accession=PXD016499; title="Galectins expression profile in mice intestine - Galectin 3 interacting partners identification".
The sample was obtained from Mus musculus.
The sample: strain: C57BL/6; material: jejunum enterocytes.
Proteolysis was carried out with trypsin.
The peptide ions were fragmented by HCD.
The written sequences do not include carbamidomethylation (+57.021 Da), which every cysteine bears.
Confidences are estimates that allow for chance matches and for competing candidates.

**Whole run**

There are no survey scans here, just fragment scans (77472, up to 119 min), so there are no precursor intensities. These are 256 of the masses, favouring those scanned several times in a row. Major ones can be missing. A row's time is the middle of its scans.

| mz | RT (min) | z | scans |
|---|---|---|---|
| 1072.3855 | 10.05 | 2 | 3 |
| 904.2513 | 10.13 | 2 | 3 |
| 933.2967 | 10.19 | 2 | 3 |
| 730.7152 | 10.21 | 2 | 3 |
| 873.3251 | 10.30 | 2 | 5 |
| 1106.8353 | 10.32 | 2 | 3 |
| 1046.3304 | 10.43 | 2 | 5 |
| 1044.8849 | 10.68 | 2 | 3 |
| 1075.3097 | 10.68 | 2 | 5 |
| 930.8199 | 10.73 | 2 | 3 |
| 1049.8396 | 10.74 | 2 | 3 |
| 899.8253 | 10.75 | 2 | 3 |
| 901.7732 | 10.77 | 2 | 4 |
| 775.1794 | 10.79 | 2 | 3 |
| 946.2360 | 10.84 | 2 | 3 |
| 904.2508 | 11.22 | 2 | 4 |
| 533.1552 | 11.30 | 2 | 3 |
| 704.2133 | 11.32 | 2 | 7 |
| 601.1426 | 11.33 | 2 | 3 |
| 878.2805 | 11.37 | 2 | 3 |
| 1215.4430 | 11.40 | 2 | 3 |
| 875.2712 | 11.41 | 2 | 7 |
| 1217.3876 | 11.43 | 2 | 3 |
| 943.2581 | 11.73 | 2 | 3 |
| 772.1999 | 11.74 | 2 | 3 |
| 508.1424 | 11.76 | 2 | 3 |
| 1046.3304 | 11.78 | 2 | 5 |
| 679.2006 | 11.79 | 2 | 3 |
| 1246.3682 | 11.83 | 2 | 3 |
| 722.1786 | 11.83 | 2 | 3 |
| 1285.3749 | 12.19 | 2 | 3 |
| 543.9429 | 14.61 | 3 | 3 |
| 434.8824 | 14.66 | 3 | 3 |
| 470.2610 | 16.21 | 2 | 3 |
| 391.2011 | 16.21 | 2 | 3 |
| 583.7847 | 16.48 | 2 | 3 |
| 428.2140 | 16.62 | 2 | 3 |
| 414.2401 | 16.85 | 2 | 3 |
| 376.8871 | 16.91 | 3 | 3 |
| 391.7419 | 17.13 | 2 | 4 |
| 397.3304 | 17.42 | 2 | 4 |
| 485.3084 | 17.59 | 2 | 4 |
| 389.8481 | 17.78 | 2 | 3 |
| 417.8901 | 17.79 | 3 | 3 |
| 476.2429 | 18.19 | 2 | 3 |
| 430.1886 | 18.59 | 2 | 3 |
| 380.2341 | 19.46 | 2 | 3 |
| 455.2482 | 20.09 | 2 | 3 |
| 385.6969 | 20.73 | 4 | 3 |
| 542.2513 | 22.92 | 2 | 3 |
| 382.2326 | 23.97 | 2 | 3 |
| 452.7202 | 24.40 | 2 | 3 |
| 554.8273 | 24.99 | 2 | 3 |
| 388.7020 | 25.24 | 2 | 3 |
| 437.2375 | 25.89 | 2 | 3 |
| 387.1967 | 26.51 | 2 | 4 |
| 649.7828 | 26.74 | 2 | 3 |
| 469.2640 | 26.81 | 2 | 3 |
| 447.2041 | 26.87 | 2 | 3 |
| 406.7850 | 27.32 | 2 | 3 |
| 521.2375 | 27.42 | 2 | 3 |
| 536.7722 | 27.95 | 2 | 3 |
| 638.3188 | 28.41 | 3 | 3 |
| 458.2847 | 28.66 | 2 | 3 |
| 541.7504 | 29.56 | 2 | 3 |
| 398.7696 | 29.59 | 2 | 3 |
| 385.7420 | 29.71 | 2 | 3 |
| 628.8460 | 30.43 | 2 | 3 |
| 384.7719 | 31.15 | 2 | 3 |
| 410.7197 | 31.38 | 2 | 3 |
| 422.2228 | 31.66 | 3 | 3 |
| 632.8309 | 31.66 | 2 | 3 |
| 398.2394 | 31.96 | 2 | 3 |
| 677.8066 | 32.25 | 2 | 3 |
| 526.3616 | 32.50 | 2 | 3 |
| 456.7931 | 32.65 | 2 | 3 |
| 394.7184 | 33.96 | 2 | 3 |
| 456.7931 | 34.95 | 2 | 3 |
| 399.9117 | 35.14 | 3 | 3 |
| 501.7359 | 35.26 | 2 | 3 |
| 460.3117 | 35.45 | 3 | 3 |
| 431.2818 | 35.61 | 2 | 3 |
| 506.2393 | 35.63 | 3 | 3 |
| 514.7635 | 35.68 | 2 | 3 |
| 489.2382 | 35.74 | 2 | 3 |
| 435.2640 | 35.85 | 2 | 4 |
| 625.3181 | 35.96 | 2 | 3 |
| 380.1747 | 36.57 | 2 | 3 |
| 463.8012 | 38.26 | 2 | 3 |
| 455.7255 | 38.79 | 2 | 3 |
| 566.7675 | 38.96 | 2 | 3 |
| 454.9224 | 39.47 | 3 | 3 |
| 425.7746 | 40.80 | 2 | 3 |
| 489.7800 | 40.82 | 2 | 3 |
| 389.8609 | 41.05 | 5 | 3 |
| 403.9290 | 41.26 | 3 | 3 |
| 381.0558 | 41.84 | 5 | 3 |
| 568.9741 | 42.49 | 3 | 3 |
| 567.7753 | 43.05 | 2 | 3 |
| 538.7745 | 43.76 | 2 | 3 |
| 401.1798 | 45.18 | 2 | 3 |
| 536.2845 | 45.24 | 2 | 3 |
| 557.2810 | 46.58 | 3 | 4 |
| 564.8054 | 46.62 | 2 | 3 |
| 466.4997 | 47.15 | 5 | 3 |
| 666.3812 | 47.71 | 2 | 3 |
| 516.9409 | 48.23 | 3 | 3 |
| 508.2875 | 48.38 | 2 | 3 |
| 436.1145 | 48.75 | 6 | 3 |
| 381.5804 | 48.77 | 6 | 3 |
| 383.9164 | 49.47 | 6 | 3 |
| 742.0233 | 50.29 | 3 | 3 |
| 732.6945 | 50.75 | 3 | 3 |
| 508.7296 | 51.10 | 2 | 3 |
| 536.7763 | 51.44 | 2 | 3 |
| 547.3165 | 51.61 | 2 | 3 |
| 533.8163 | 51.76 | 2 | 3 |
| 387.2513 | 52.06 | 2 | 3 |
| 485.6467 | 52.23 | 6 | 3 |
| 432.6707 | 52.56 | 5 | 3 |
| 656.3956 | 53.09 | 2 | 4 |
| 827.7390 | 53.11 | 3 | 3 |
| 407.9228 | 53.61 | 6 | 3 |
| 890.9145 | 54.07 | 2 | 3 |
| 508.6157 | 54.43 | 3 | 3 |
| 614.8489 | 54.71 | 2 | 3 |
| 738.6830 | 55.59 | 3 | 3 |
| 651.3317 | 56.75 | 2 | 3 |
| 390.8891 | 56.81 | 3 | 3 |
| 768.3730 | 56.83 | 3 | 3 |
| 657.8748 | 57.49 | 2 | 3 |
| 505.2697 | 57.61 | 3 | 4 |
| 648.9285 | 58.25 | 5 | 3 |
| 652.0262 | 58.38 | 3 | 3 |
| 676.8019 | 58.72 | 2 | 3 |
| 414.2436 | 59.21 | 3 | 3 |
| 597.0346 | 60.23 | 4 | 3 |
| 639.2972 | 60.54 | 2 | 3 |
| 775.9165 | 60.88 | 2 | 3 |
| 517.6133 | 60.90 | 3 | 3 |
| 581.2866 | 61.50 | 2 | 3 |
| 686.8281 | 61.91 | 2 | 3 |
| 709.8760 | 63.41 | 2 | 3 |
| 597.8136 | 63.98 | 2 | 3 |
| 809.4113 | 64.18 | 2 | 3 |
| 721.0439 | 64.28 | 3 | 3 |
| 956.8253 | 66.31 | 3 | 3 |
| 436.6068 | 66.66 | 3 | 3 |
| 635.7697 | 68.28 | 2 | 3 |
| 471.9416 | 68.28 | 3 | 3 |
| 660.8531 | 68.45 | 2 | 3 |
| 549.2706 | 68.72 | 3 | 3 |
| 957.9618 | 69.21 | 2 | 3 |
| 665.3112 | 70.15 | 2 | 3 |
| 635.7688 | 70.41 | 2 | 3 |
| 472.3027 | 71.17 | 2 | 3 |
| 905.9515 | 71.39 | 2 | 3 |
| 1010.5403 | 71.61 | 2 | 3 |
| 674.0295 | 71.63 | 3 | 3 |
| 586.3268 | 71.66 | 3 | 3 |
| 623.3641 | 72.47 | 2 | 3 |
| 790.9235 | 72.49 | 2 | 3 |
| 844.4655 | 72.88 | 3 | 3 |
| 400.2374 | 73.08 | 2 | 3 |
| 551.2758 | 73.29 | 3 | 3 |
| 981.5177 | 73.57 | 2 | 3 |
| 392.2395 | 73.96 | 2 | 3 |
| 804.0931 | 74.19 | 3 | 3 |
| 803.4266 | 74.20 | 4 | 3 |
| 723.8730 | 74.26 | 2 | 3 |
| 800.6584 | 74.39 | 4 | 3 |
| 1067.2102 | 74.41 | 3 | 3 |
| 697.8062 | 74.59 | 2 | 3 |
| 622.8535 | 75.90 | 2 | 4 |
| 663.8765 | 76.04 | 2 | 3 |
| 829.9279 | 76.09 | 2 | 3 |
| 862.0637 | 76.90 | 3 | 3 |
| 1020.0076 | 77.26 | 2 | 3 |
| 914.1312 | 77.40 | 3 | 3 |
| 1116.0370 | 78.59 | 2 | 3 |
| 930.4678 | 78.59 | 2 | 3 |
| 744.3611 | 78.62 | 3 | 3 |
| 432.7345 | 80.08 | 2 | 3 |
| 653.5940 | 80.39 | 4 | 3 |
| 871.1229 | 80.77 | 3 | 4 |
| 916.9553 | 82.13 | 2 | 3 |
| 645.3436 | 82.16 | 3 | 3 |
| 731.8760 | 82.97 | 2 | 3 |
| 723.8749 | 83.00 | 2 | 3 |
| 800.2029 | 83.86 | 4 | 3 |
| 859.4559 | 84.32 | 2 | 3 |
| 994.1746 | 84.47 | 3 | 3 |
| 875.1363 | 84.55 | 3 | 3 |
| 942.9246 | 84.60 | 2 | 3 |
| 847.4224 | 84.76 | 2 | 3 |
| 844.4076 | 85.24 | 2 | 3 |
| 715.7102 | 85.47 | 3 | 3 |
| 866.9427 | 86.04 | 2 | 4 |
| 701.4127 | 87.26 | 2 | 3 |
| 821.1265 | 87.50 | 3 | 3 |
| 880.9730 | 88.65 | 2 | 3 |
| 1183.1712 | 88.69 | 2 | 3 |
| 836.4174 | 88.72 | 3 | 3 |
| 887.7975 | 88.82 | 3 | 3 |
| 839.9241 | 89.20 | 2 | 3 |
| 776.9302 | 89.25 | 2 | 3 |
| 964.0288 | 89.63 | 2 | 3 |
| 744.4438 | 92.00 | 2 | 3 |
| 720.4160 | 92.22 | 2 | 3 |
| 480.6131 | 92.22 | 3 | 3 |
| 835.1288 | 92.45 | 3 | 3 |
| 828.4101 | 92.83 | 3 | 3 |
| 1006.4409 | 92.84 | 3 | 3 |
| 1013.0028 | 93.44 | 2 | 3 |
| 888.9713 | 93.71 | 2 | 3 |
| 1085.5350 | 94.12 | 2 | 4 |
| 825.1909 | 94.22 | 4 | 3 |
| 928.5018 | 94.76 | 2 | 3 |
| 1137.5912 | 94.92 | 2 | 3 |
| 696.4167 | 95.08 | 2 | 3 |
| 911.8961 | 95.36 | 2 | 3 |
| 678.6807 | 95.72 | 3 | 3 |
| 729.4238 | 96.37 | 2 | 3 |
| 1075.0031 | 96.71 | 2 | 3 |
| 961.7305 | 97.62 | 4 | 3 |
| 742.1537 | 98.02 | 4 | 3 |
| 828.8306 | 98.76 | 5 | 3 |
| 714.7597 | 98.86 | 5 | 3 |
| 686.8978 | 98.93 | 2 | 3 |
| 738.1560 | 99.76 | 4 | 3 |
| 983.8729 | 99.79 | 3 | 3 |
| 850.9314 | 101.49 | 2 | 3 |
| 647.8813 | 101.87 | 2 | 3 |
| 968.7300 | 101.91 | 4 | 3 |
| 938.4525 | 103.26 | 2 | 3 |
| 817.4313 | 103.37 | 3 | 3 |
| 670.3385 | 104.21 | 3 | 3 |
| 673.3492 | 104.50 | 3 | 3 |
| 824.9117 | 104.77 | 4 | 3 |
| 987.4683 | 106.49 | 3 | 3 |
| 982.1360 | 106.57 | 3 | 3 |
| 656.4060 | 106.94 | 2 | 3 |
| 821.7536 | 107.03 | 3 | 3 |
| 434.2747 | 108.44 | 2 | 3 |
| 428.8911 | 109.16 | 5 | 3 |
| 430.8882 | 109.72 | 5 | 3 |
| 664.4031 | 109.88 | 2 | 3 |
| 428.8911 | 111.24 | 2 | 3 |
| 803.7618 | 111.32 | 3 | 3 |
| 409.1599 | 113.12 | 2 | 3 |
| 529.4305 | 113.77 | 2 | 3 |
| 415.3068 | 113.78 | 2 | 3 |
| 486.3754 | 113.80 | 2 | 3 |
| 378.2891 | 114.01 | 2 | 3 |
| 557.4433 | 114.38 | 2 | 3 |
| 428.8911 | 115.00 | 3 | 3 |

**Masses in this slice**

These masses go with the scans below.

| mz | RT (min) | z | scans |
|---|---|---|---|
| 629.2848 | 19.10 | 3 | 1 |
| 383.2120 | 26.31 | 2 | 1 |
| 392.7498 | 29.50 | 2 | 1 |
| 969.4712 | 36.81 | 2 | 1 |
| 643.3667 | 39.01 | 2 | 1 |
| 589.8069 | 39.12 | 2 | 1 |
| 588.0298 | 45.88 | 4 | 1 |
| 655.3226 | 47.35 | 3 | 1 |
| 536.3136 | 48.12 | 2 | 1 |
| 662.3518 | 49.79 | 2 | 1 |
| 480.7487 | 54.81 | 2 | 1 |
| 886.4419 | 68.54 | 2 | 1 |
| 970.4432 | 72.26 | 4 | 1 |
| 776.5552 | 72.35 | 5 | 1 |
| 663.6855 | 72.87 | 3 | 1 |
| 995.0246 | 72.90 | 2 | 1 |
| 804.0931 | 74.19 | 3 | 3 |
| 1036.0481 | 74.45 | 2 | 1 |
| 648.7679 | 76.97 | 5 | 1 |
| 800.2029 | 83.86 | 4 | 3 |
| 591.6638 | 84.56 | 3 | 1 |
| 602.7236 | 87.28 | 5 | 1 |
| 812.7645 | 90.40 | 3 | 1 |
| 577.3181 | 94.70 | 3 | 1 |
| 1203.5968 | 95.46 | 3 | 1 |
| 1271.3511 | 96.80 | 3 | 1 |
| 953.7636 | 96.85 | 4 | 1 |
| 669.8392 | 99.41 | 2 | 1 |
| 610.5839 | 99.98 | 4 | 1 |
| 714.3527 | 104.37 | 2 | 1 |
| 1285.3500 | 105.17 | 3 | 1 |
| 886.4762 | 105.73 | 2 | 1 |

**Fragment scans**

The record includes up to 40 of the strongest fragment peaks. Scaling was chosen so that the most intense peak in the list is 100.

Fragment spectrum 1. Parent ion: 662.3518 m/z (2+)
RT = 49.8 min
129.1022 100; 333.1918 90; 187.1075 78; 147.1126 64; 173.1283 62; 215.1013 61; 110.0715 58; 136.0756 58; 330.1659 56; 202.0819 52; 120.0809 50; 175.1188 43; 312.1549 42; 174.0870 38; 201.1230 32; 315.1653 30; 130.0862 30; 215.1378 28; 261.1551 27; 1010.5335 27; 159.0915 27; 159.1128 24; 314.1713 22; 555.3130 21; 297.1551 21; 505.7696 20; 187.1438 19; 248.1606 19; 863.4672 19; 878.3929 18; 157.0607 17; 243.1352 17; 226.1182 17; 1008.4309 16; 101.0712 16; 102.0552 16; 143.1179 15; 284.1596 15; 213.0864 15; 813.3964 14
Best candidate: DVVFNKELMTK (very strong)
Interpreted peaks: 102.0552 -> E immonium, 120.0809 -> F immonium, 129.1022 -> y1-H2O, 130.0862 -> y1-NH3, 147.1126 -> y1, 187.1075 -> a2, 215.1013 -> b2, 248.1606 -> y2, 314.1713 -> b3, 505.7696 -> y8(2+), 863.4672 -> y7, 1010.5335 -> y8

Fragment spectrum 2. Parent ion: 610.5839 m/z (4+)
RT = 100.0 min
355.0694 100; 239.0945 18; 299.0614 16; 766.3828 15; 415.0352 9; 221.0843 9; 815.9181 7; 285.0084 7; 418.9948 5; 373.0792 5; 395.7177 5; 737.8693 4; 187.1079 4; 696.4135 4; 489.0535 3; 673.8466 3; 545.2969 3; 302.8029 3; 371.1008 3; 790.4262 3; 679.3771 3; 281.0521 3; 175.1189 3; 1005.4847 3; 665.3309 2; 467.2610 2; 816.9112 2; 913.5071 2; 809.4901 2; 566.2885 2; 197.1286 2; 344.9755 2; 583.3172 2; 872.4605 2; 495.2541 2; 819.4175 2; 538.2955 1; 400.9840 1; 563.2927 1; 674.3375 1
Best candidate: GGGNLLAIIVGGAQEALDARPGAYR (strong)
Interpreted peaks: 175.1189 -> y1, 395.7177 -> y7(2+), 495.2541 -> b6-NH3, 545.2969 -> y10(2+), 563.2927 -> y5, 566.2885 -> b7-NH3, 583.3172 -> b7, 665.3309 -> y12-NH3(2+), 673.8466 -> y12(2+), 679.3771 -> b8-NH3, 696.4135 -> b8, 737.8693 -> y14(2+), 766.3828 -> y15(2+), 790.4262 -> y7, 809.4901 -> b9, 815.9181 -> y16(2+), 872.4605 -> y17(2+)

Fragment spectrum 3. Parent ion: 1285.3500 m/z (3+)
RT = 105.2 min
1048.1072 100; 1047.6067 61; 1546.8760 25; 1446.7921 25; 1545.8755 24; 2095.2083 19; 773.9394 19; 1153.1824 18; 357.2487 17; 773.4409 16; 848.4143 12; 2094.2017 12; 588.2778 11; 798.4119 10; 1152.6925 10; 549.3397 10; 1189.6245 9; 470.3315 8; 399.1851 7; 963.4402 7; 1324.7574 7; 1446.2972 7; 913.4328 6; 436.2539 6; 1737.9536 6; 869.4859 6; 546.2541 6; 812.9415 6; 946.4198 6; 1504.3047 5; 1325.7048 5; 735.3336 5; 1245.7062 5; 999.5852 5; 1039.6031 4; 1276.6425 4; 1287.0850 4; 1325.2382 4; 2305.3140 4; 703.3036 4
Best candidate: [Acetyl]-LSSSFGNLDPFGTGQPLPPLQIPQQSAQHSIVLPLK (very weak)
Interpreted peaks: 357.2487 -> y3, 399.1851 -> b4-H2O, 436.2539 -> internal QPLP, 470.3315 -> y4, 546.2541 -> b5-H2O, 549.3397 -> internal PPLQI, 588.2778 -> internal PFGTGQ, 735.3336 -> b7, 773.4409 -> y14(2+), 773.9394 -> y14(2+) M+1, 848.4143 -> b8, 946.4198 -> b9-NH3, 963.4402 -> b9, 1047.6067 -> y19(2+), 1048.1072 -> y19(2+) M+1, 1446.2972 -> y27(2+), 1545.8755 -> y14, 1546.8760 -> y14 M+1, 2094.2017 -> y19, 2095.2083 -> y19 M+1

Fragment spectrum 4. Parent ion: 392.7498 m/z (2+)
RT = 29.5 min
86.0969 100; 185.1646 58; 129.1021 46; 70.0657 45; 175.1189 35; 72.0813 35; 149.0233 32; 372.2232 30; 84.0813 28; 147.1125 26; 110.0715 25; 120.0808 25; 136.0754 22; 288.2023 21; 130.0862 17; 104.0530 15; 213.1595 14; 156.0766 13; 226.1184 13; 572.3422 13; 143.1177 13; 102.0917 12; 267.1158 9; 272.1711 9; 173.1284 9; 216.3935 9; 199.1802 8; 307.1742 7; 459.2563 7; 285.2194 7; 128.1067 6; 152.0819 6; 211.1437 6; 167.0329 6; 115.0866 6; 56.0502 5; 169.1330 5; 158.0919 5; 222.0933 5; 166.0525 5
Best candidate: VILSPQK (strong)
Interpreted peaks: 70.0657 -> P immonium, 72.0813 -> V immonium, 84.0813 -> K-NH3 immonium, 86.0969 -> L/I immonium, 129.1021 -> y1-H2O, 130.0862 -> y1-NH3, 147.1125 -> y1, 185.1646 -> a2, 213.1595 -> b2, 226.1184 -> internal PQ, 372.2232 -> y3, 459.2563 -> y4, 572.3422 -> y5

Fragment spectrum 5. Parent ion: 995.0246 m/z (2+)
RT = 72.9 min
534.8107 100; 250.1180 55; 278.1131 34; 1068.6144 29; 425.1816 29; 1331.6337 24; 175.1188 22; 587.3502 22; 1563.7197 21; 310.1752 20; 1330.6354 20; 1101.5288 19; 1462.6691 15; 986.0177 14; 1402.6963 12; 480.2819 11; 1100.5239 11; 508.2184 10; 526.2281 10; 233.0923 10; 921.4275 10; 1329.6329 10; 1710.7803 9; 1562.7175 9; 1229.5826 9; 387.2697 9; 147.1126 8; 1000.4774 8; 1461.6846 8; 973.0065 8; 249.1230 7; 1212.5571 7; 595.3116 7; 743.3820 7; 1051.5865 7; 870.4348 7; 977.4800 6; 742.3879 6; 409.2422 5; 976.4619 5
Best candidate: GTITAASGFDPLRDAEVLR (weak)
Interpreted peaks: 175.1188 -> y1, 387.2697 -> y3, 534.8107 -> y9(2+), 587.3502 -> y5, 921.4275 -> b10, 986.0177 -> parent-H2O(2+), 1000.4774 -> b11-H2O, 1051.5865 -> y9-NH3, 1068.6144 -> y9, 1402.6963 -> b14
Probably mixed in: NYFTMTQTEQFDAVYK (2+), giving 147.1126 -> y1, 278.1131 -> b2, 310.1752 -> y2, 409.2422 -> y3, 425.1816 -> b3, 480.2819 -> y4, 526.2281 -> b4, 595.3116 -> y5, 870.4348 -> y7, 1100.5239 -> y9, 1329.6329 -> y11

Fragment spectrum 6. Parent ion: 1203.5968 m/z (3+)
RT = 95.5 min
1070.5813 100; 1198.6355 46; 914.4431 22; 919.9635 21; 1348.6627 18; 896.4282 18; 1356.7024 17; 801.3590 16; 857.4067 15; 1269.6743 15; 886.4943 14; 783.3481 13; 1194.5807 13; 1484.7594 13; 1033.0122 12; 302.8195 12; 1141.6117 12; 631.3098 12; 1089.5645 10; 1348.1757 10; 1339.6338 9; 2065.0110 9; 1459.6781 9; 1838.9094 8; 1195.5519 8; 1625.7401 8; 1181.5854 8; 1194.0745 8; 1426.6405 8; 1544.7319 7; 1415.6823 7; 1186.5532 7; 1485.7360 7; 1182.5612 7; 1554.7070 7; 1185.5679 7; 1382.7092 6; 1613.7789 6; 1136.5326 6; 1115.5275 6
Best candidate: EGSLGDELLPLGYAEPEPQEGASAGAPSPTLELASR (strong)
Interpreted peaks: 631.3098 -> internal PLGYAE, 783.3481 -> b8-H2O, 801.3590 -> b8, 886.4943 -> y8, 896.4282 -> b9-H2O, 914.4431 -> b9, 919.9635 -> y19(2+), 1033.0122 -> y21(2+), 1070.5813 -> y10, 1141.6117 -> y11, 1181.5854 -> b12, 1198.6355 -> y12, 1269.6743 -> y13, 1339.6338 -> y27-NH3(2+), 1348.1757 -> y27(2+), 1356.7024 -> y14, 1415.6823 -> b14, 1484.7594 -> y16, 1544.7319 -> b15, 1613.7789 -> y17, 1838.9094 -> y19, 2065.0110 -> y21

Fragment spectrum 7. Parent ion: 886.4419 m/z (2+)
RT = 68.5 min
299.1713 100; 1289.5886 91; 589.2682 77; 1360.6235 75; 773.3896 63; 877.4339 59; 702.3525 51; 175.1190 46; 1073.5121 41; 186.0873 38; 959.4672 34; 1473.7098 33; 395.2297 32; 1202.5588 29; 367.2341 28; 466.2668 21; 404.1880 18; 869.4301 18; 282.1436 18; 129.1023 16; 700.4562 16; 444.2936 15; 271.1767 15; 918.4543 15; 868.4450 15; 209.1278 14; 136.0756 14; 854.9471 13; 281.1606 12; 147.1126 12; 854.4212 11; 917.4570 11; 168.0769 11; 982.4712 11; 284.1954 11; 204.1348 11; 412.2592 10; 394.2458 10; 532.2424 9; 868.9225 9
Best candidate: QGLLASENWALGQNDR (very strong)
Interpreted peaks: 168.0769 -> b2-H2O, 175.1190 -> y1, 186.0873 -> b2, 271.1767 -> a3, 281.1606 -> b3-H2O, 282.1436 -> b3-NH3, 284.1954 -> internal GLL, 299.1713 -> b3, 394.2458 -> b4-H2O, 395.2297 -> b4-NH3, 404.1880 -> y3, 412.2592 -> b4, 466.2668 -> b5-NH3, 532.2424 -> y4, 589.2682 -> y5, 702.3525 -> y6, 773.3896 -> y7, 877.4339 -> parent-H2O(2+), 959.4672 -> y8, 982.4712 -> b9-NH3, 1073.5121 -> y9, 1202.5588 -> y10, 1289.5886 -> y11, 1360.6235 -> y12, 1473.7098 -> y13

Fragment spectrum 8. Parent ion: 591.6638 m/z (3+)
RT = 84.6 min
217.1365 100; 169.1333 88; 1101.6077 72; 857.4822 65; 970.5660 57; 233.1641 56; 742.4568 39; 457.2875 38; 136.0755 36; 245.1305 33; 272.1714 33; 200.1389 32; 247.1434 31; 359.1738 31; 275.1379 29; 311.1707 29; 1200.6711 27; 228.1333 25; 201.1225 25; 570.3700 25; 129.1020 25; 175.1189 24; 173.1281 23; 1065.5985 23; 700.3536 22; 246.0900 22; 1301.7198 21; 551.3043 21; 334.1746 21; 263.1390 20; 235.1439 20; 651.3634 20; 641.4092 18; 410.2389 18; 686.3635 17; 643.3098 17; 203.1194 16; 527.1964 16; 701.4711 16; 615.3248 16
Best candidate: IMNLTVMLDTALGKPR (very strong)
Interpreted peaks: 173.1281 -> internal TV-CO, 175.1189 -> y1, 200.1389 -> internal NL-CO, 201.1225 -> internal TV, 217.1365 -> a2, 228.1333 -> internal NL, 245.1305 -> b2, 246.0900 -> internal MN, 272.1714 -> y2, 359.1738 -> b3, 457.2875 -> y4, 551.3043 -> y10(2+), 570.3700 -> y5, 641.4092 -> y6, 651.3634 -> y12(2+), 742.4568 -> y7, 857.4822 -> y8, 970.5660 -> y9, 1101.6077 -> y10, 1200.6711 -> y11, 1301.7198 -> y12

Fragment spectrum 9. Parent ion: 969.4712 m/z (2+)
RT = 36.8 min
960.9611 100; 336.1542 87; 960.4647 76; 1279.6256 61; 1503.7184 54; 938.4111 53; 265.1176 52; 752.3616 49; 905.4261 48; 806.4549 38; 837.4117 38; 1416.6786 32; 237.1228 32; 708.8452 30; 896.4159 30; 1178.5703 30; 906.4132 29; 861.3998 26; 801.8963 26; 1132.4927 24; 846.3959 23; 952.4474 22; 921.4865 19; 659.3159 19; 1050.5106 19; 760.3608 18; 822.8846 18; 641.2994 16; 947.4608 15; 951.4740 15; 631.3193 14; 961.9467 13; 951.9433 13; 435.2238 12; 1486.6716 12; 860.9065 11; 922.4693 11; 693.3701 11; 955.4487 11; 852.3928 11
Best candidate: TYAVSHTQEDLNREFK (very strong)
Interpreted peaks: 237.1228 -> a2, 265.1176 -> b2, 336.1542 -> b3, 435.2238 -> b4, 631.3193 -> y10-H2O(2+), 641.2994 -> b6-H2O, 659.3159 -> b6, 693.3701 -> y5, 708.8452 -> y11(2+), 752.3616 -> y12(2+), 760.3608 -> b7, 801.8963 -> y13(2+), 806.4549 -> y6, 822.8846 -> b14(2+), 837.4117 -> y14(2+), 896.4159 -> b15(2+), 921.4865 -> y7, 960.4647 -> parent-H2O(2+), 960.9611 -> parent-NH3(2+), 1050.5106 -> y8, 1132.4927 -> b10, 1178.5703 -> y9, 1279.6256 -> y10, 1416.6786 -> y11, 1486.6716 -> y12-NH3, 1503.7184 -> y12

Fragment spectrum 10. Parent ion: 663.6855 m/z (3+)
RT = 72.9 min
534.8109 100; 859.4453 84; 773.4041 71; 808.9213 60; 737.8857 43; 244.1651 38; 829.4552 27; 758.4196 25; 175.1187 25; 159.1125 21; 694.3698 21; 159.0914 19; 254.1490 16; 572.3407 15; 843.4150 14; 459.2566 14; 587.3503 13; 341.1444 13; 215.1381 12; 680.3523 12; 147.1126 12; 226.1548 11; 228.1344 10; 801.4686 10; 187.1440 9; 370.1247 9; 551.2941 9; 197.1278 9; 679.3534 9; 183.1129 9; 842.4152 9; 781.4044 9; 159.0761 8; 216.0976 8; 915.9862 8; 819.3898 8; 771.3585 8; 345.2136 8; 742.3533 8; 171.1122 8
Best candidate: GTITAASGFDPLRDAEVLR (very strong)
Interpreted peaks: 159.0761 -> b2, 175.1187 -> y1, 187.1440 -> internal TI-CO, 197.1278 -> internal TI-H2O, 215.1381 -> internal TI, 216.0976 -> internal ASG, 244.1651 -> a3, 254.1490 -> b3-H2O, 534.8109 -> y9(2+), 587.3503 -> y5, 694.3698 -> y12(2+), 737.8857 -> y13(2+), 773.4041 -> y14(2+), 808.9213 -> y15(2+), 842.4152 -> b17-H2O(2+), 859.4453 -> y16(2+), 915.9862 -> y17(2+)

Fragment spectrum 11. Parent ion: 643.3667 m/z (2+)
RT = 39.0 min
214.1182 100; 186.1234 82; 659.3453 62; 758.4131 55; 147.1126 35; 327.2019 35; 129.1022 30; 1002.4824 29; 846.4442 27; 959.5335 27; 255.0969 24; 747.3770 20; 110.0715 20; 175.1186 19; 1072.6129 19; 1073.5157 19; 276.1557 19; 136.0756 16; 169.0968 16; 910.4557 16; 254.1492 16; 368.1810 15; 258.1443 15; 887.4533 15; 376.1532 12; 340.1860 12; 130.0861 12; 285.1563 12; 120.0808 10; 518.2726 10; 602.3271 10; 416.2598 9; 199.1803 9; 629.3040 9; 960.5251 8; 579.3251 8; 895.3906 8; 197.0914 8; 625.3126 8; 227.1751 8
Best candidate: NVLLVTQHYAK (very strong)
Interpreted peaks: 110.0715 -> H immonium, 129.1022 -> y1-H2O, 130.0861 -> y1-NH3, 136.0756 -> Y immonium, 147.1126 -> y1, 186.1234 -> a2, 197.0914 -> b2-NH3, 199.1803 -> internal LL-CO, 214.1182 -> b2, 227.1751 -> internal LL, 327.2019 -> b3, 518.2726 -> y4, 629.3040 -> y5-NH3, 747.3770 -> y6, 846.4442 -> y7, 959.5335 -> y8, 1072.6129 -> y9
Probably mixed in: VNADEVGGEALGR (2+), giving 175.1186 -> y1, 285.1563 -> b3, 416.2598 -> y4, 602.3271 -> y6, 659.3453 -> y7, 758.4131 -> y8, 887.4533 -> y9, 1002.4824 -> y10, 1073.5157 -> y11

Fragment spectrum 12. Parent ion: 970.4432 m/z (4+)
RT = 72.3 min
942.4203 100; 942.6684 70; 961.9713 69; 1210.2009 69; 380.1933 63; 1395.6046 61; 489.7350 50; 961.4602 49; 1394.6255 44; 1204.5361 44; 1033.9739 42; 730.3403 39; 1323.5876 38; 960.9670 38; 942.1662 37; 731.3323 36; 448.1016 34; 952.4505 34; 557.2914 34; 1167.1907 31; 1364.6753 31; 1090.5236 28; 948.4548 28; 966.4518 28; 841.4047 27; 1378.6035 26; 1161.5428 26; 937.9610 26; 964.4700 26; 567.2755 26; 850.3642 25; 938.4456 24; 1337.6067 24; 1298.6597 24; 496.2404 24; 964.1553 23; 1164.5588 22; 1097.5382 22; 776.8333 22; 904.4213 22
Best candidate: IHEVSTSSHIDADCFICVFLSHGEGNHVYAYDAK (strong)
Interpreted peaks: 380.1933 -> b3, 489.7350 -> b9(2+), 496.2404 -> y4, 567.2755 -> y5, 730.3403 -> y6, 776.8333 -> b14(2+), 841.4047 -> b8, 850.3642 -> b15(2+), 904.4213 -> y16(2+), 942.1662 -> y33(4+), 942.4203 -> y33(4+) M+1, 942.6684 -> y33(4+) M+2, 948.4548 -> y8-H2O, 966.4518 -> y8, 1033.9739 -> y18(2+), 1090.5236 -> y19(2+), 1167.1907 -> y31(3+), 1210.2009 -> y32(3+), 1323.5876 -> y12, 1394.6255 -> y24(2+)

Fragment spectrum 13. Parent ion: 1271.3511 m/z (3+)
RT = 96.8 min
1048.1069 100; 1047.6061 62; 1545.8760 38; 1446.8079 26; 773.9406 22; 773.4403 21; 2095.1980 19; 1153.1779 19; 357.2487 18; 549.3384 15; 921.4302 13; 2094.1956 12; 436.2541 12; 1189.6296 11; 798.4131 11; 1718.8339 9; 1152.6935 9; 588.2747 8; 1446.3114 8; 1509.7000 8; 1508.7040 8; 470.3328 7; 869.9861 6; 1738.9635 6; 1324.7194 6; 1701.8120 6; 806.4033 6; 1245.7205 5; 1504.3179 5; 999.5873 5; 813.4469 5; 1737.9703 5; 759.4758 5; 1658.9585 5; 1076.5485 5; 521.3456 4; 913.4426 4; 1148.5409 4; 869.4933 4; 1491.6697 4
Best candidate: LSSSFGNLDPFGTGQPLPPLQIPQQSAQHSIVLPLK (weak)
Interpreted peaks: 357.2487 -> y3, 436.2541 -> internal QPLP, 470.3328 -> y4, 549.3384 -> internal PPLQI, 588.2747 -> internal PFGTGQ, 773.4403 -> y14(2+), 773.9406 -> y14(2+) M+1, 806.4033 -> b8, 921.4302 -> b9, 1047.6061 -> y19(2+), 1048.1069 -> y19(2+) M+1, 1446.3114 -> y27(2+), 1446.8079 -> y27(2+) M+1, 1491.6697 -> b15-NH3, 1508.7040 -> b15, 1509.7000 -> b15 M+1, 1545.8760 -> y14, 1658.9585 -> y15, 1701.8120 -> b17-NH3, 1718.8339 -> b17, 2094.1956 -> y19, 2095.1980 -> y19 M+1

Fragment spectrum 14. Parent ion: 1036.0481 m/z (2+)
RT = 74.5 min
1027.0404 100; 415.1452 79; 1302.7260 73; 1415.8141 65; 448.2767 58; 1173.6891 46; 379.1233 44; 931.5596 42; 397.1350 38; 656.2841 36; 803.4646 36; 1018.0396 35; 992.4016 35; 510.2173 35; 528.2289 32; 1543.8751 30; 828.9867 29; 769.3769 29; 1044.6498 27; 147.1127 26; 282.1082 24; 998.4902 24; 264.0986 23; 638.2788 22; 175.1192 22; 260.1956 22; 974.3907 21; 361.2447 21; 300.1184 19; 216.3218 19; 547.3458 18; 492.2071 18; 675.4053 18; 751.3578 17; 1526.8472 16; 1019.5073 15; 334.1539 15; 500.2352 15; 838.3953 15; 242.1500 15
Best candidate: [Acetyl]-EQDLQLEELKQQVSTLK (moderate)
Interpreted peaks: 147.1127 -> y1, 242.1500 -> internal LQ, 260.1956 -> y2, 282.1082 -> b2-H2O, 300.1184 -> b2, 361.2447 -> y3, 397.1350 -> b3-H2O, 415.1452 -> b3, 448.2767 -> y4, 500.2352 -> a4, 510.2173 -> b4-H2O, 528.2289 -> b4, 547.3458 -> y5, 638.2788 -> b5-H2O, 656.2841 -> b5, 675.4053 -> y6, 751.3578 -> b6-H2O, 769.3769 -> b6, 803.4646 -> y7, 828.9867 -> y14(2+), 931.5596 -> y8, 1027.0404 -> parent-H2O(2+), 1044.6498 -> y9, 1173.6891 -> y10, 1302.7260 -> y11, 1415.8141 -> y12, 1526.8472 -> y13-NH3, 1543.8751 -> y13

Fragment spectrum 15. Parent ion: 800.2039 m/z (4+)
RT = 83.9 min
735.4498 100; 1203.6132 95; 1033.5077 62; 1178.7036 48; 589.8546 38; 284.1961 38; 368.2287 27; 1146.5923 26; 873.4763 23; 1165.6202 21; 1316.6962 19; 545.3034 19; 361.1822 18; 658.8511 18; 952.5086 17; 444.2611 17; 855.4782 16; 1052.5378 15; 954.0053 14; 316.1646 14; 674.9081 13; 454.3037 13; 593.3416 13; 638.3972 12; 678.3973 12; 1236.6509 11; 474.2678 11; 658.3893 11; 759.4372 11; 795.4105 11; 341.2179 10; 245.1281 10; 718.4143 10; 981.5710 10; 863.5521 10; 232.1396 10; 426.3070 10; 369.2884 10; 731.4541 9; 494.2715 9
Best candidate: GKFVHLTDIKAGAHNFLGIPFAKPPVGPLR (weak)
Interpreted peaks: 284.1961 -> internal LGI, 316.1646 -> b3-NH3, 368.2287 -> y7(2+), 444.2611 -> internal PFAK, 589.8546 -> y11(2+), 638.3972 -> y6, 674.9081 -> y13(2+), 731.4541 -> y14(2+), 735.4498 -> y7, 863.5521 -> y8, 1178.7036 -> y11

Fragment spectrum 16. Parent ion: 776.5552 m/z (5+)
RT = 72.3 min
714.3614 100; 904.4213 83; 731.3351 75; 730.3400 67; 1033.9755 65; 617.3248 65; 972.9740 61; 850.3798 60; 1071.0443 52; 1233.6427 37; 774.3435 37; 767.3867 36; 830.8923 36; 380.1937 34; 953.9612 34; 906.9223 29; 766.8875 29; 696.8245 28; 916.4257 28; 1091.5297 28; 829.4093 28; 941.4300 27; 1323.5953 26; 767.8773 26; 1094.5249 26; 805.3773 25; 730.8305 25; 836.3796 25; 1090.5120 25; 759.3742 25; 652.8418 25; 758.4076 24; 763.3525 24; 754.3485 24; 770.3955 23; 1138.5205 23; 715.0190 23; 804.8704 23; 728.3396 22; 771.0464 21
Same neutral mass as scan 12, at another charge and at about the same time. The peaks in common include that scan's b3, b15(2+), y6, y12, y16(2+), y18(2+) and y19(2+).
Best candidate: IHEVSTSSHIDADCFICVFLSHGEGNHVYAYDAK (strong)
Interpreted peaks: 380.1937 -> b3, 696.8245 -> b13(2+), 730.3400 -> y6, 730.8305 -> y13(2+), 774.3435 -> y14(2+), 829.4093 -> y7, 830.8923 -> y15(2+), 850.3798 -> b15(2+), 904.4213 -> y16(2+), 906.9223 -> b16(2+), 953.9612 -> y17(2+), 1033.9755 -> y18(2+), 1090.5120 -> y19(2+), 1091.5297 -> b10, 1323.5953 -> y12

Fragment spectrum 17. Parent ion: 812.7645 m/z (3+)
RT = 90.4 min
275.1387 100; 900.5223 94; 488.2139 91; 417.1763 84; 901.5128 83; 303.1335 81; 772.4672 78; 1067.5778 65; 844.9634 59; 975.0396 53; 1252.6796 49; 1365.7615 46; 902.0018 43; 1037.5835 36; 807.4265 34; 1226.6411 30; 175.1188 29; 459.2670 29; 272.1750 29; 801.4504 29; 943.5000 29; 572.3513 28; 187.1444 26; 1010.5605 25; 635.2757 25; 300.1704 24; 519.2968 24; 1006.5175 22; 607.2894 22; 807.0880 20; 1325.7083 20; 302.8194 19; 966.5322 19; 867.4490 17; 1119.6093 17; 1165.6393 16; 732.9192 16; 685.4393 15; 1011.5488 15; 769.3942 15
Best candidate: [Delta:H(2)C(2)]-FENAFLSHVISQHQSLLGNIR (strong)
Interpreted peaks: 175.1188 -> y1, 275.1387 -> a2, 303.1335 -> b2, 417.1763 -> b3, 459.2670 -> y4, 488.2139 -> b4, 519.2968 -> y9(2+), 572.3513 -> y5, 607.2894 -> a5, 635.2757 -> b5, 685.4393 -> y6, 732.9192 -> y13(2+), 772.4672 -> y7, 801.4504 -> y14(2+), 807.0880 -> parent-NH3(3+), 807.4265 -> parent-NH3(3+) M+1, 844.9634 -> y15(2+), 900.5223 -> y8, 901.5128 -> y16(2+), 966.5322 -> y17-NH3(2+), 975.0396 -> y17(2+), 1010.5605 -> y18(2+), 1037.5835 -> y9, 1067.5778 -> y19(2+), 1165.6393 -> y10, 1252.6796 -> y11, 1365.7615 -> y12

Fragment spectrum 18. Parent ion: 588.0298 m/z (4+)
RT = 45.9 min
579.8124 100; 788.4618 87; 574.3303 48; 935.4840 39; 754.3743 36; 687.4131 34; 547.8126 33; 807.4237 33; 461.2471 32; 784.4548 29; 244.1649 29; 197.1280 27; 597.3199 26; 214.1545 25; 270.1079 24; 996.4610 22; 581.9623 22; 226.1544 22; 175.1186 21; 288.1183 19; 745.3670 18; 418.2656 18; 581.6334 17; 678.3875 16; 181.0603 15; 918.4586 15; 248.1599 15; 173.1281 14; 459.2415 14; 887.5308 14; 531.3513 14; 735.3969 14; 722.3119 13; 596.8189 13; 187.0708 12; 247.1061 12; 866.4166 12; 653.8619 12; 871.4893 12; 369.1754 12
Best candidate: RVGTMSYALQAEMNHFHSNR (weak)
Interpreted peaks: 175.1186 -> y1, 866.4166 -> b8

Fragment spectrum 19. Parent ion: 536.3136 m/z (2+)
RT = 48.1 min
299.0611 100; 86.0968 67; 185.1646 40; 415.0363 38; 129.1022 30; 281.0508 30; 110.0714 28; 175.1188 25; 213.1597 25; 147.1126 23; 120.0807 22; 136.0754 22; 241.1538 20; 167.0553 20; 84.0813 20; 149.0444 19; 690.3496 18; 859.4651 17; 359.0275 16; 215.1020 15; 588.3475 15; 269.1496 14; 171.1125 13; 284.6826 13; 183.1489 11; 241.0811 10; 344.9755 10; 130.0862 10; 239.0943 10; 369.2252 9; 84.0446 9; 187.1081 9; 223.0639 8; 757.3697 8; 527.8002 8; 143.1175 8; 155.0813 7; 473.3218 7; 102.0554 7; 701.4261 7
Best candidate: VLFEVHSLK (strong)
Interpreted peaks: 84.0446 -> E-H2O immonium, 84.0813 -> K-NH3 immonium, 86.0968 -> L/I immonium, 102.0554 -> E immonium, 110.0714 -> H immonium, 120.0807 -> F immonium, 129.1022 -> y1-H2O, 130.0862 -> y1-NH3, 147.1126 -> y1, 185.1646 -> a2, 213.1597 -> b2, 527.8002 -> parent-NH3(2+), 588.3475 -> b5, 859.4651 -> y7

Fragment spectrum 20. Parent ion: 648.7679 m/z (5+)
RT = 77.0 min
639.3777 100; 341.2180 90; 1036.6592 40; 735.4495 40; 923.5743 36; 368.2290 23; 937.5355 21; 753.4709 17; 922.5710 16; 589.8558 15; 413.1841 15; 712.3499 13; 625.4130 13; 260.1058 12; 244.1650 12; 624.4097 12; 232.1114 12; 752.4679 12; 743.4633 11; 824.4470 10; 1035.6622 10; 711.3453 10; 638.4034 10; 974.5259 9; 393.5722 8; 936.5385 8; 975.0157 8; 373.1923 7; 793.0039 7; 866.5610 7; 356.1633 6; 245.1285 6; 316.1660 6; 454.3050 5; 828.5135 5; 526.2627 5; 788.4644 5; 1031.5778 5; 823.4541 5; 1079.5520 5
Best candidate: not identified

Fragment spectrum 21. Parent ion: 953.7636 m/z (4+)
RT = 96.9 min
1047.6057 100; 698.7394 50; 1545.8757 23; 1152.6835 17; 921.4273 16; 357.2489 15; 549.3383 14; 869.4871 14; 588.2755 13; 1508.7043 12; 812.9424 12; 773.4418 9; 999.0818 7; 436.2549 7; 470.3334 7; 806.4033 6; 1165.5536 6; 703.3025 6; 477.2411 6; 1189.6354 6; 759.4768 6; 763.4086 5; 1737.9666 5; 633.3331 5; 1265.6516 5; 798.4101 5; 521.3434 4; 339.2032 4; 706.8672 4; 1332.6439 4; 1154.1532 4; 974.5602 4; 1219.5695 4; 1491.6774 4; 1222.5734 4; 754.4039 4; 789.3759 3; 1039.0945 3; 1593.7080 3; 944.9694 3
Best candidate: LSSSFGNLDPFGTGQPLPPLQIPQQSAQHSIVLPLK (strong)
Interpreted peaks: 339.2032 -> internal QPL, 357.2489 -> y3, 436.2549 -> internal QPLP, 470.3334 -> y4, 549.3383 -> internal PPLQI, 588.2755 -> internal PFGTGQ, 698.7394 -> y19(3+), 773.4418 -> y14(2+), 789.3759 -> b8-NH3, 806.4033 -> b8, 921.4273 -> b9, 999.0818 -> y18(2+), 1039.0945 -> y19-NH3(2+), 1047.6057 -> y19(2+), 1152.6835 -> y21(2+), 1165.5536 -> b11, 1222.5734 -> b12, 1491.6774 -> b15-NH3, 1508.7043 -> b15, 1545.8757 -> y14

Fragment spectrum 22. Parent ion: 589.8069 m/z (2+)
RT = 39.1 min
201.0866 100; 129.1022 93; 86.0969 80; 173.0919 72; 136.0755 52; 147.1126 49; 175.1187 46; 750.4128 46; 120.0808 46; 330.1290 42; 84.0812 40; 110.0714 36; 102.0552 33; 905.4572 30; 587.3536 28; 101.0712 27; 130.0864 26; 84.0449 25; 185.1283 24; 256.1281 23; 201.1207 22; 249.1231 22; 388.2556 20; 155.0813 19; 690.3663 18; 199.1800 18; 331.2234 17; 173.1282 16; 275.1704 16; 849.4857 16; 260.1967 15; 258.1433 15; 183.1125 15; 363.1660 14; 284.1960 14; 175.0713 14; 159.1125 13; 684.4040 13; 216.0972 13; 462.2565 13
Best candidate: AEEVYAQLQK (very strong)
Interpreted peaks: 84.0449 -> E-H2O immonium, 84.0812 -> K-NH3 immonium, 86.0969 -> L/I immonium, 101.0712 -> Q immonium, 102.0552 -> E immonium, 129.1022 -> y1-H2O, 130.0864 -> y1-NH3, 136.0755 -> Y immonium, 147.1126 -> y1, 173.0919 -> a2, 201.0866 -> b2, 258.1433 -> y2-NH3, 275.1704 -> y2, 330.1290 -> b3, 363.1660 -> internal YAQ, 388.2556 -> y3, 587.3536 -> y5, 750.4128 -> y6, 849.4857 -> y7

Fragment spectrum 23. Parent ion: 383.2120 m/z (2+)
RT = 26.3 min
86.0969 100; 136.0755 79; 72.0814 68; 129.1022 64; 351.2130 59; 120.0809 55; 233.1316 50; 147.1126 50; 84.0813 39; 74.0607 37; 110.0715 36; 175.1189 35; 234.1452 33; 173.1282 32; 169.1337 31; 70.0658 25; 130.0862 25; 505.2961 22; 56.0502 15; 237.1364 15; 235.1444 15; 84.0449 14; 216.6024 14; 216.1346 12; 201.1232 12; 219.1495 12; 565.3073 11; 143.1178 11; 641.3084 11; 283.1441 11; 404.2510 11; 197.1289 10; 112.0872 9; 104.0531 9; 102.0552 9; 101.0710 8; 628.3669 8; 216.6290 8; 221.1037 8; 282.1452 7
Best candidate: M[Oxidation]ITGLSK (very strong)
Interpreted peaks: 74.0607 -> T immonium, 84.0813 -> K-NH3 immonium, 86.0969 -> L/I immonium, 104.0531 -> M immonium, 129.1022 -> y1-H2O, 130.0862 -> y1-NH3, 147.1126 -> y1, 197.1289 -> b2-CH4SO, 216.1346 -> y2-H2O, 233.1316 -> a2, 234.1452 -> y2, 351.2130 -> parent-CH4SO(2+), 404.2510 -> y4, 505.2961 -> y5

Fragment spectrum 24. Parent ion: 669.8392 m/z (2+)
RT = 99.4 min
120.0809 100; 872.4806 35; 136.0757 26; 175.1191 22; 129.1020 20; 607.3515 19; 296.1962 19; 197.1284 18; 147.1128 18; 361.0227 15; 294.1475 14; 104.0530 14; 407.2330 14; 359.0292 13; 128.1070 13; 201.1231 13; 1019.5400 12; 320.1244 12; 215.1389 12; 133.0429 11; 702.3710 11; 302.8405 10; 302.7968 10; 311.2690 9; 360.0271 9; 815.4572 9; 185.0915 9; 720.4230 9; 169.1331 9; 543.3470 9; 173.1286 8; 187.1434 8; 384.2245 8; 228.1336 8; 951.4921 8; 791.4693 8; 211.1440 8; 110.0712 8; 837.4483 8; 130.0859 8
Best candidate: DGFFGLDDALLR (strong)
Interpreted peaks: 120.0809 -> F immonium, 175.1191 -> y1, 320.1244 -> b3, 702.3710 -> y6, 815.4572 -> y7, 872.4806 -> y8, 1019.5400 -> y9

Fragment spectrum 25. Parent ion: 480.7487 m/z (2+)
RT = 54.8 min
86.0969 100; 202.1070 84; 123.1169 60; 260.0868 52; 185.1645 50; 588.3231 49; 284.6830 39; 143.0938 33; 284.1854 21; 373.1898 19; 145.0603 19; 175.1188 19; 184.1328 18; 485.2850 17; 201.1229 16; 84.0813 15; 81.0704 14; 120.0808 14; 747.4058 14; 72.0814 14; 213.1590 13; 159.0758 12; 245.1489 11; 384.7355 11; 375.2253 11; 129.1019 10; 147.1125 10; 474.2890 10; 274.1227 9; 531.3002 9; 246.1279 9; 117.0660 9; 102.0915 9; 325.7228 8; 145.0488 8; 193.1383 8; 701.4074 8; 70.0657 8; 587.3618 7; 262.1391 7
Best candidate: SGDIGGLWR (very strong)
Interpreted peaks: 86.0969 -> L/I immonium, 117.0660 -> a2, 145.0603 -> b2, 175.1188 -> y1, 260.0868 -> b3, 531.3002 -> y4, 588.3231 -> y5, 701.4074 -> y6

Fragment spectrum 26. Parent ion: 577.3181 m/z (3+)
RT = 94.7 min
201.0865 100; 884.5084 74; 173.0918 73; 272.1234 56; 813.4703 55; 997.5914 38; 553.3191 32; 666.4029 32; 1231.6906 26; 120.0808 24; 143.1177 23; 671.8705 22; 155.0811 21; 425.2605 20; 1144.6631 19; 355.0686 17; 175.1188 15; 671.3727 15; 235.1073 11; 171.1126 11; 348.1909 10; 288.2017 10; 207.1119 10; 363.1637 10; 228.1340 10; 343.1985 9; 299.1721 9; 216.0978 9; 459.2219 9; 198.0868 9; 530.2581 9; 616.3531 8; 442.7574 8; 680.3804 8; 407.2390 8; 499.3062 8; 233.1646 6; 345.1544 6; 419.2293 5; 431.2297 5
Best candidate: AEAVQSFLAFIQHLR (very strong)
Interpreted peaks: 120.0808 -> F immonium, 143.1177 -> internal AV-CO, 171.1126 -> internal AV, 173.0918 -> a2, 175.1188 -> y1, 198.0868 -> internal QS-H2O, 201.0865 -> b2, 207.1119 -> internal SF-CO, 216.0978 -> internal QS, 228.1340 -> internal VQ, 235.1073 -> internal SF, 272.1234 -> b3, 288.2017 -> y2, 299.1721 -> internal AVQ, 345.1544 -> internal QSF-H2O, 348.1909 -> internal SFL, 363.1637 -> internal QSF, 407.2390 -> y6(2+), 419.2293 -> internal SFLA, 425.2605 -> y3, 442.7574 -> y7(2+), 553.3191 -> y4, 616.3531 -> y10(2+), 666.4029 -> y5, 671.3727 -> y11-H2O(2+), 671.8705 -> y11-NH3(2+), 680.3804 -> y11(2+), 813.4703 -> y6, 884.5084 -> y7, 997.5914 -> y8, 1144.6631 -> y9, 1231.6906 -> y10

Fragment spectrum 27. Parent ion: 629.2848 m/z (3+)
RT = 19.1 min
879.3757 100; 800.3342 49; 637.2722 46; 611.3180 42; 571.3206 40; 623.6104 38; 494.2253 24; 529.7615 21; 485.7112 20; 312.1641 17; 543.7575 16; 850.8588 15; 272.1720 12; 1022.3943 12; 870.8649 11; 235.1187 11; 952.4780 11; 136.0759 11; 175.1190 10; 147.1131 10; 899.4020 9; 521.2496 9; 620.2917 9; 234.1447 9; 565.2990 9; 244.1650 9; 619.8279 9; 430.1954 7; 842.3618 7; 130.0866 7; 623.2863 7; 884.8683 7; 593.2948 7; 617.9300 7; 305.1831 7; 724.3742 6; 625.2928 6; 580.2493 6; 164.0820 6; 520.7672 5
Best candidate: KGGCNRGEQVYGTCSGR (very strong)
Interpreted peaks: 136.0759 -> Y immonium, 175.1190 -> y1, 430.1954 -> b8(2+), 485.7112 -> b9-NH3(2+), 494.2253 -> b9(2+), 543.7575 -> b10(2+), 580.2493 -> y5, 623.2863 -> parent-H2O(3+), 623.6104 -> parent-NH3(3+), 625.2928 -> b11(2+), 637.2722 -> y6, 800.3342 -> y7, 842.3618 -> b8-NH3, 850.8588 -> y15(2+), 870.8649 -> y16-NH3(2+), 879.3757 -> y16(2+), 899.4020 -> y8

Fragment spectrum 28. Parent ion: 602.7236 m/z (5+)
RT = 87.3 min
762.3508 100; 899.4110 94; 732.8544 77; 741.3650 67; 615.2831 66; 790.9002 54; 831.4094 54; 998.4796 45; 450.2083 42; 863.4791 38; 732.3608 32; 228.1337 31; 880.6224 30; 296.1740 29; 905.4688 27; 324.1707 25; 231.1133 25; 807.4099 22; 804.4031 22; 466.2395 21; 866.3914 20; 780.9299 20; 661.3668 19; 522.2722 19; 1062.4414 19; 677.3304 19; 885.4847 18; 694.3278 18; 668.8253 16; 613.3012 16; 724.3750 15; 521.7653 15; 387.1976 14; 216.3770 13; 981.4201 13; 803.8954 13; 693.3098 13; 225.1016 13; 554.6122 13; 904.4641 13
Best candidate: GLGEAGGHSQIESILITIKDDTIYLTHK (weak)
Interpreted peaks: 228.1337 -> b3, 661.3668 -> y5, 668.8253 -> b14(2+), 780.9299 -> y13(2+)

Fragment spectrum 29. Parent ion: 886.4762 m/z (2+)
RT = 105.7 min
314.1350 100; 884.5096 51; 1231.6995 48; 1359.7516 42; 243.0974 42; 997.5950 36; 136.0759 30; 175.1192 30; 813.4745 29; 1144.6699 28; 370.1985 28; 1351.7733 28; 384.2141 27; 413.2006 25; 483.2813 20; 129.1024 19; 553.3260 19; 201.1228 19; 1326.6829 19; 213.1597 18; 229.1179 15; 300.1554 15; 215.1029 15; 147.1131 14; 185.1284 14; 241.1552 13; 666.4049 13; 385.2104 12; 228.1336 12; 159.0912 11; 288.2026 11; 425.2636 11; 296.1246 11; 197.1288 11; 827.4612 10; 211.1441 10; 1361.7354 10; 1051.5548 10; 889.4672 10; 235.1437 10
Compared with scan 26, the neutral mass is about 42.01 Da heavier. The peaks in common include scan 26's y3, y4, y5, y6, y7, y8, y9 and y10. Moved by the same mass: scan 26's b2 to 243.0974, b3 to 314.1350.
Best candidate: [Acetyl]-AEAVQSFLAFIQHLR (strong)
Interpreted peaks: 175.1192 -> y1, 185.1284 -> internal LA, 215.1029 -> a2, 228.1336 -> internal VQ, 243.0974 -> b2, 288.2026 -> y2, 296.1246 -> b3-H2O, 300.1554 -> internal EAV, 314.1350 -> b3, 385.2104 -> a4, 413.2006 -> b4, 425.2636 -> y3, 553.3260 -> y4, 666.4049 -> y5, 813.4745 -> y6, 884.5096 -> y7, 997.5950 -> y8, 1144.6699 -> y9, 1231.6995 -> y10, 1359.7516 -> y11

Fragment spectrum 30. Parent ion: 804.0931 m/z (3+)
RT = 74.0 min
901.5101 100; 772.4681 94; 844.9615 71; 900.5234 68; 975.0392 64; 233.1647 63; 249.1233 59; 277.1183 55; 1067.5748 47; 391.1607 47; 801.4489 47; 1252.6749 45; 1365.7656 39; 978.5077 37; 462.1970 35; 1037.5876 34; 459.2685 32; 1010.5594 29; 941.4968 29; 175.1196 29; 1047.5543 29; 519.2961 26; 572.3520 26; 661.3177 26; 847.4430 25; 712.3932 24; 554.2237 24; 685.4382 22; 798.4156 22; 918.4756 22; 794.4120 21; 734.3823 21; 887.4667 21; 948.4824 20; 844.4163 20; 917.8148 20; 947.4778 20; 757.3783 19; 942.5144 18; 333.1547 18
Against scan 17, the neutral mass is about 26.01 Da lighter. The peaks in common include scan 17's y11, y12, y14(2+), y15(2+), y16(2+), y17(2+), y18(2+) and y19(2+). Shifted by that mass: scan 17's b2 to 277.1183, b3 to 391.1607, b4 to 462.1970.
Best candidate: FENAFLSHVISQHQSLLGNIR (very strong)
Interpreted peaks: 175.1196 -> y1, 249.1233 -> a2, 277.1183 -> b2, 333.1547 -> internal NAF, 391.1607 -> b3, 459.2685 -> y4, 462.1970 -> b4, 519.2961 -> y9(2+), 572.3520 -> y5, 685.4382 -> y6, 772.4681 -> y7, 798.4156 -> parent-NH3(3+), 801.4489 -> y14(2+), 844.9615 -> y15(2+), 900.5234 -> y8, 901.5101 -> y16(2+), 975.0392 -> y17(2+), 1010.5594 -> y18(2+), 1037.5876 -> y9, 1067.5748 -> y19(2+), 1252.6749 -> y11, 1365.7656 -> y12

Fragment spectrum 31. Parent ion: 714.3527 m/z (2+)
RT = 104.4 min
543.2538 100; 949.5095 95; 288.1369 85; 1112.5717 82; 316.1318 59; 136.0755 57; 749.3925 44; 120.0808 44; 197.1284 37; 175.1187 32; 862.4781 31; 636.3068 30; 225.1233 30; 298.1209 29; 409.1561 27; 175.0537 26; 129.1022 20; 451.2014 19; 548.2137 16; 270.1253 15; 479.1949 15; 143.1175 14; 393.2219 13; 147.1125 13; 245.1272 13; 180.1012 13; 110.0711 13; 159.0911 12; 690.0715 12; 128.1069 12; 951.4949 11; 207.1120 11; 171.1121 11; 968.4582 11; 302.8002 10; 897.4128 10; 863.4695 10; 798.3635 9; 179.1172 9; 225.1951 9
Best candidate: [Acetyl]-CLYSLINEAFR (moderate)
Interpreted peaks: 120.0808 -> F immonium, 136.0755 -> Y immonium, 175.0537 -> a1, 175.1187 -> y1, 288.1369 -> a2, 298.1209 -> b2-H2O, 316.1318 -> b2, 393.2219 -> y3, 451.2014 -> a3, 479.1949 -> b3, 548.2137 -> b4-H2O, 636.3068 -> y5, 749.3925 -> y6, 862.4781 -> y7, 949.5095 -> y8, 1112.5717 -> y9

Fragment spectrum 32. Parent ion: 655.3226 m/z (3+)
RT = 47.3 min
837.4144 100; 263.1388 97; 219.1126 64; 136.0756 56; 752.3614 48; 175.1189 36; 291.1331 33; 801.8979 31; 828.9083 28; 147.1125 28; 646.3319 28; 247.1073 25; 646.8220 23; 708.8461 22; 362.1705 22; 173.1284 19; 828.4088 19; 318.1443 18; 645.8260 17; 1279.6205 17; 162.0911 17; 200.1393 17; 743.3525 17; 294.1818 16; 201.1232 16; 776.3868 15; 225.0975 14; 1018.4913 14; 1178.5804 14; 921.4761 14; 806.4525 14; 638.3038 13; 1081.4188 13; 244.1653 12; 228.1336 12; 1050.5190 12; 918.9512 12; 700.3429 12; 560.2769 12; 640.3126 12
Against scan 9, the neutral mass is about 26.02 Da heavier. Shared peaks include that scan's y7, y8, y9, y10, y11(2+), y12(2+), y13(2+) and y14(2+). Moved by the same mass: that scan's b2 to 291.1331, b3 to 362.1705.
Best candidate: [Delta:H(2)C(2)]-TYAVSHTQEDLNREFK (moderate)
Interpreted peaks: 136.0756 -> Y immonium, 147.1125 -> y1, 200.1393 -> internal LN-CO, 225.0975 -> internal SH, 228.1336 -> internal LN, 263.1388 -> a2, 291.1331 -> b2, 294.1818 -> y2, 362.1705 -> b3, 640.3126 -> y10(2+), 708.8461 -> y11(2+), 743.3525 -> y12-H2O(2+), 752.3614 -> y12(2+), 801.8979 -> y13(2+), 806.4525 -> y6, 828.4088 -> y14-H2O(2+), 828.9083 -> y14-NH3(2+), 837.4144 -> y14(2+), 918.9512 -> y15(2+), 921.4761 -> y7, 1050.5190 -> y8, 1178.5804 -> y9, 1279.6205 -> y10

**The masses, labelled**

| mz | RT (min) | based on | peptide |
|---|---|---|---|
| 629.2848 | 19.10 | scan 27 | KGGCNRGEQVYGTCSGR |
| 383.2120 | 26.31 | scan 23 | M[Oxidation]ITGLSK |
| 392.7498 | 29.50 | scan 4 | VILSPQK |
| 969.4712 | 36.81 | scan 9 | TYAVSHTQEDLNREFK |
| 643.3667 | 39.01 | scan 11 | NVLLVTQHYAK |
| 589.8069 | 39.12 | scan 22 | AEEVYAQLQK |
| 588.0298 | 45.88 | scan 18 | RVGTMSYALQAEMNHFHSNR (uncertain) |
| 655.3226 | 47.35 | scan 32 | [Delta:H(2)C(2)]-TYAVSHTQEDLNREFK (uncertain) |
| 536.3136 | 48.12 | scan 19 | VLFEVHSLK |
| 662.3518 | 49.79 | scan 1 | DVVFNKELMTK |
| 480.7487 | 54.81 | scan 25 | SGDIGGLWR |
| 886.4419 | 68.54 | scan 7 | QGLLASENWALGQNDR |
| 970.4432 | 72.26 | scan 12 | IHEVSTSSHIDADCFICVFLSHGEGNHVYAYDAK |
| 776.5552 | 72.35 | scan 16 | IHEVSTSSHIDADCFICVFLSHGEGNHVYAYDAK |
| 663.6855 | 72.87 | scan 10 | GTITAASGFDPLRDAEVLR |
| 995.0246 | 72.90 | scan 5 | GTITAASGFDPLRDAEVLR (uncertain) |
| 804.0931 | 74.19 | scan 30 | FENAFLSHVISQHQSLLGNIR |
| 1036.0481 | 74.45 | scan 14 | [Acetyl]-EQDLQLEELKQQVSTLK (uncertain) |
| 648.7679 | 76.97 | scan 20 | unlabelled |
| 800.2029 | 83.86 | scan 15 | GKFVHLTDIKAGAHNFLGIPFAKPPVGPLR (uncertain) |
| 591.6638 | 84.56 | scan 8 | IMNLTVMLDTALGKPR |
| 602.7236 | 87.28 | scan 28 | GLGEAGGHSQIESILITIKDDTIYLTHK (uncertain) |
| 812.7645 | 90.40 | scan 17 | [Delta:H(2)C(2)]-FENAFLSHVISQHQSLLGNIR |
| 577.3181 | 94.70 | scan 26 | AEAVQSFLAFIQHLR |
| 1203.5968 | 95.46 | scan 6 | EGSLGDELLPLGYAEPEPQEGASAGAPSPTLELASR |
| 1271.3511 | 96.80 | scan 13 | LSSSFGNLDPFGTGQPLPPLQIPQQSAQHSIVLPLK (uncertain) |
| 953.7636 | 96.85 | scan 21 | LSSSFGNLDPFGTGQPLPPLQIPQQSAQHSIVLPLK |
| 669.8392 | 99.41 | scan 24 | DGFFGLDDALLR |
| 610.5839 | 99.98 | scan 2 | GGGNLLAIIVGGAQEALDARPGAYR |
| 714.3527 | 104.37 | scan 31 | [Acetyl]-CLYSLINEAFR (uncertain) |
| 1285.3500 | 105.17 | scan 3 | [Acetyl]-LSSSFGNLDPFGTGQPLPPLQIPQQSAQHSIVLPLK (only a guess) |
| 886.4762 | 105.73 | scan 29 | [Acetyl]-AEAVQSFLAFIQHLR |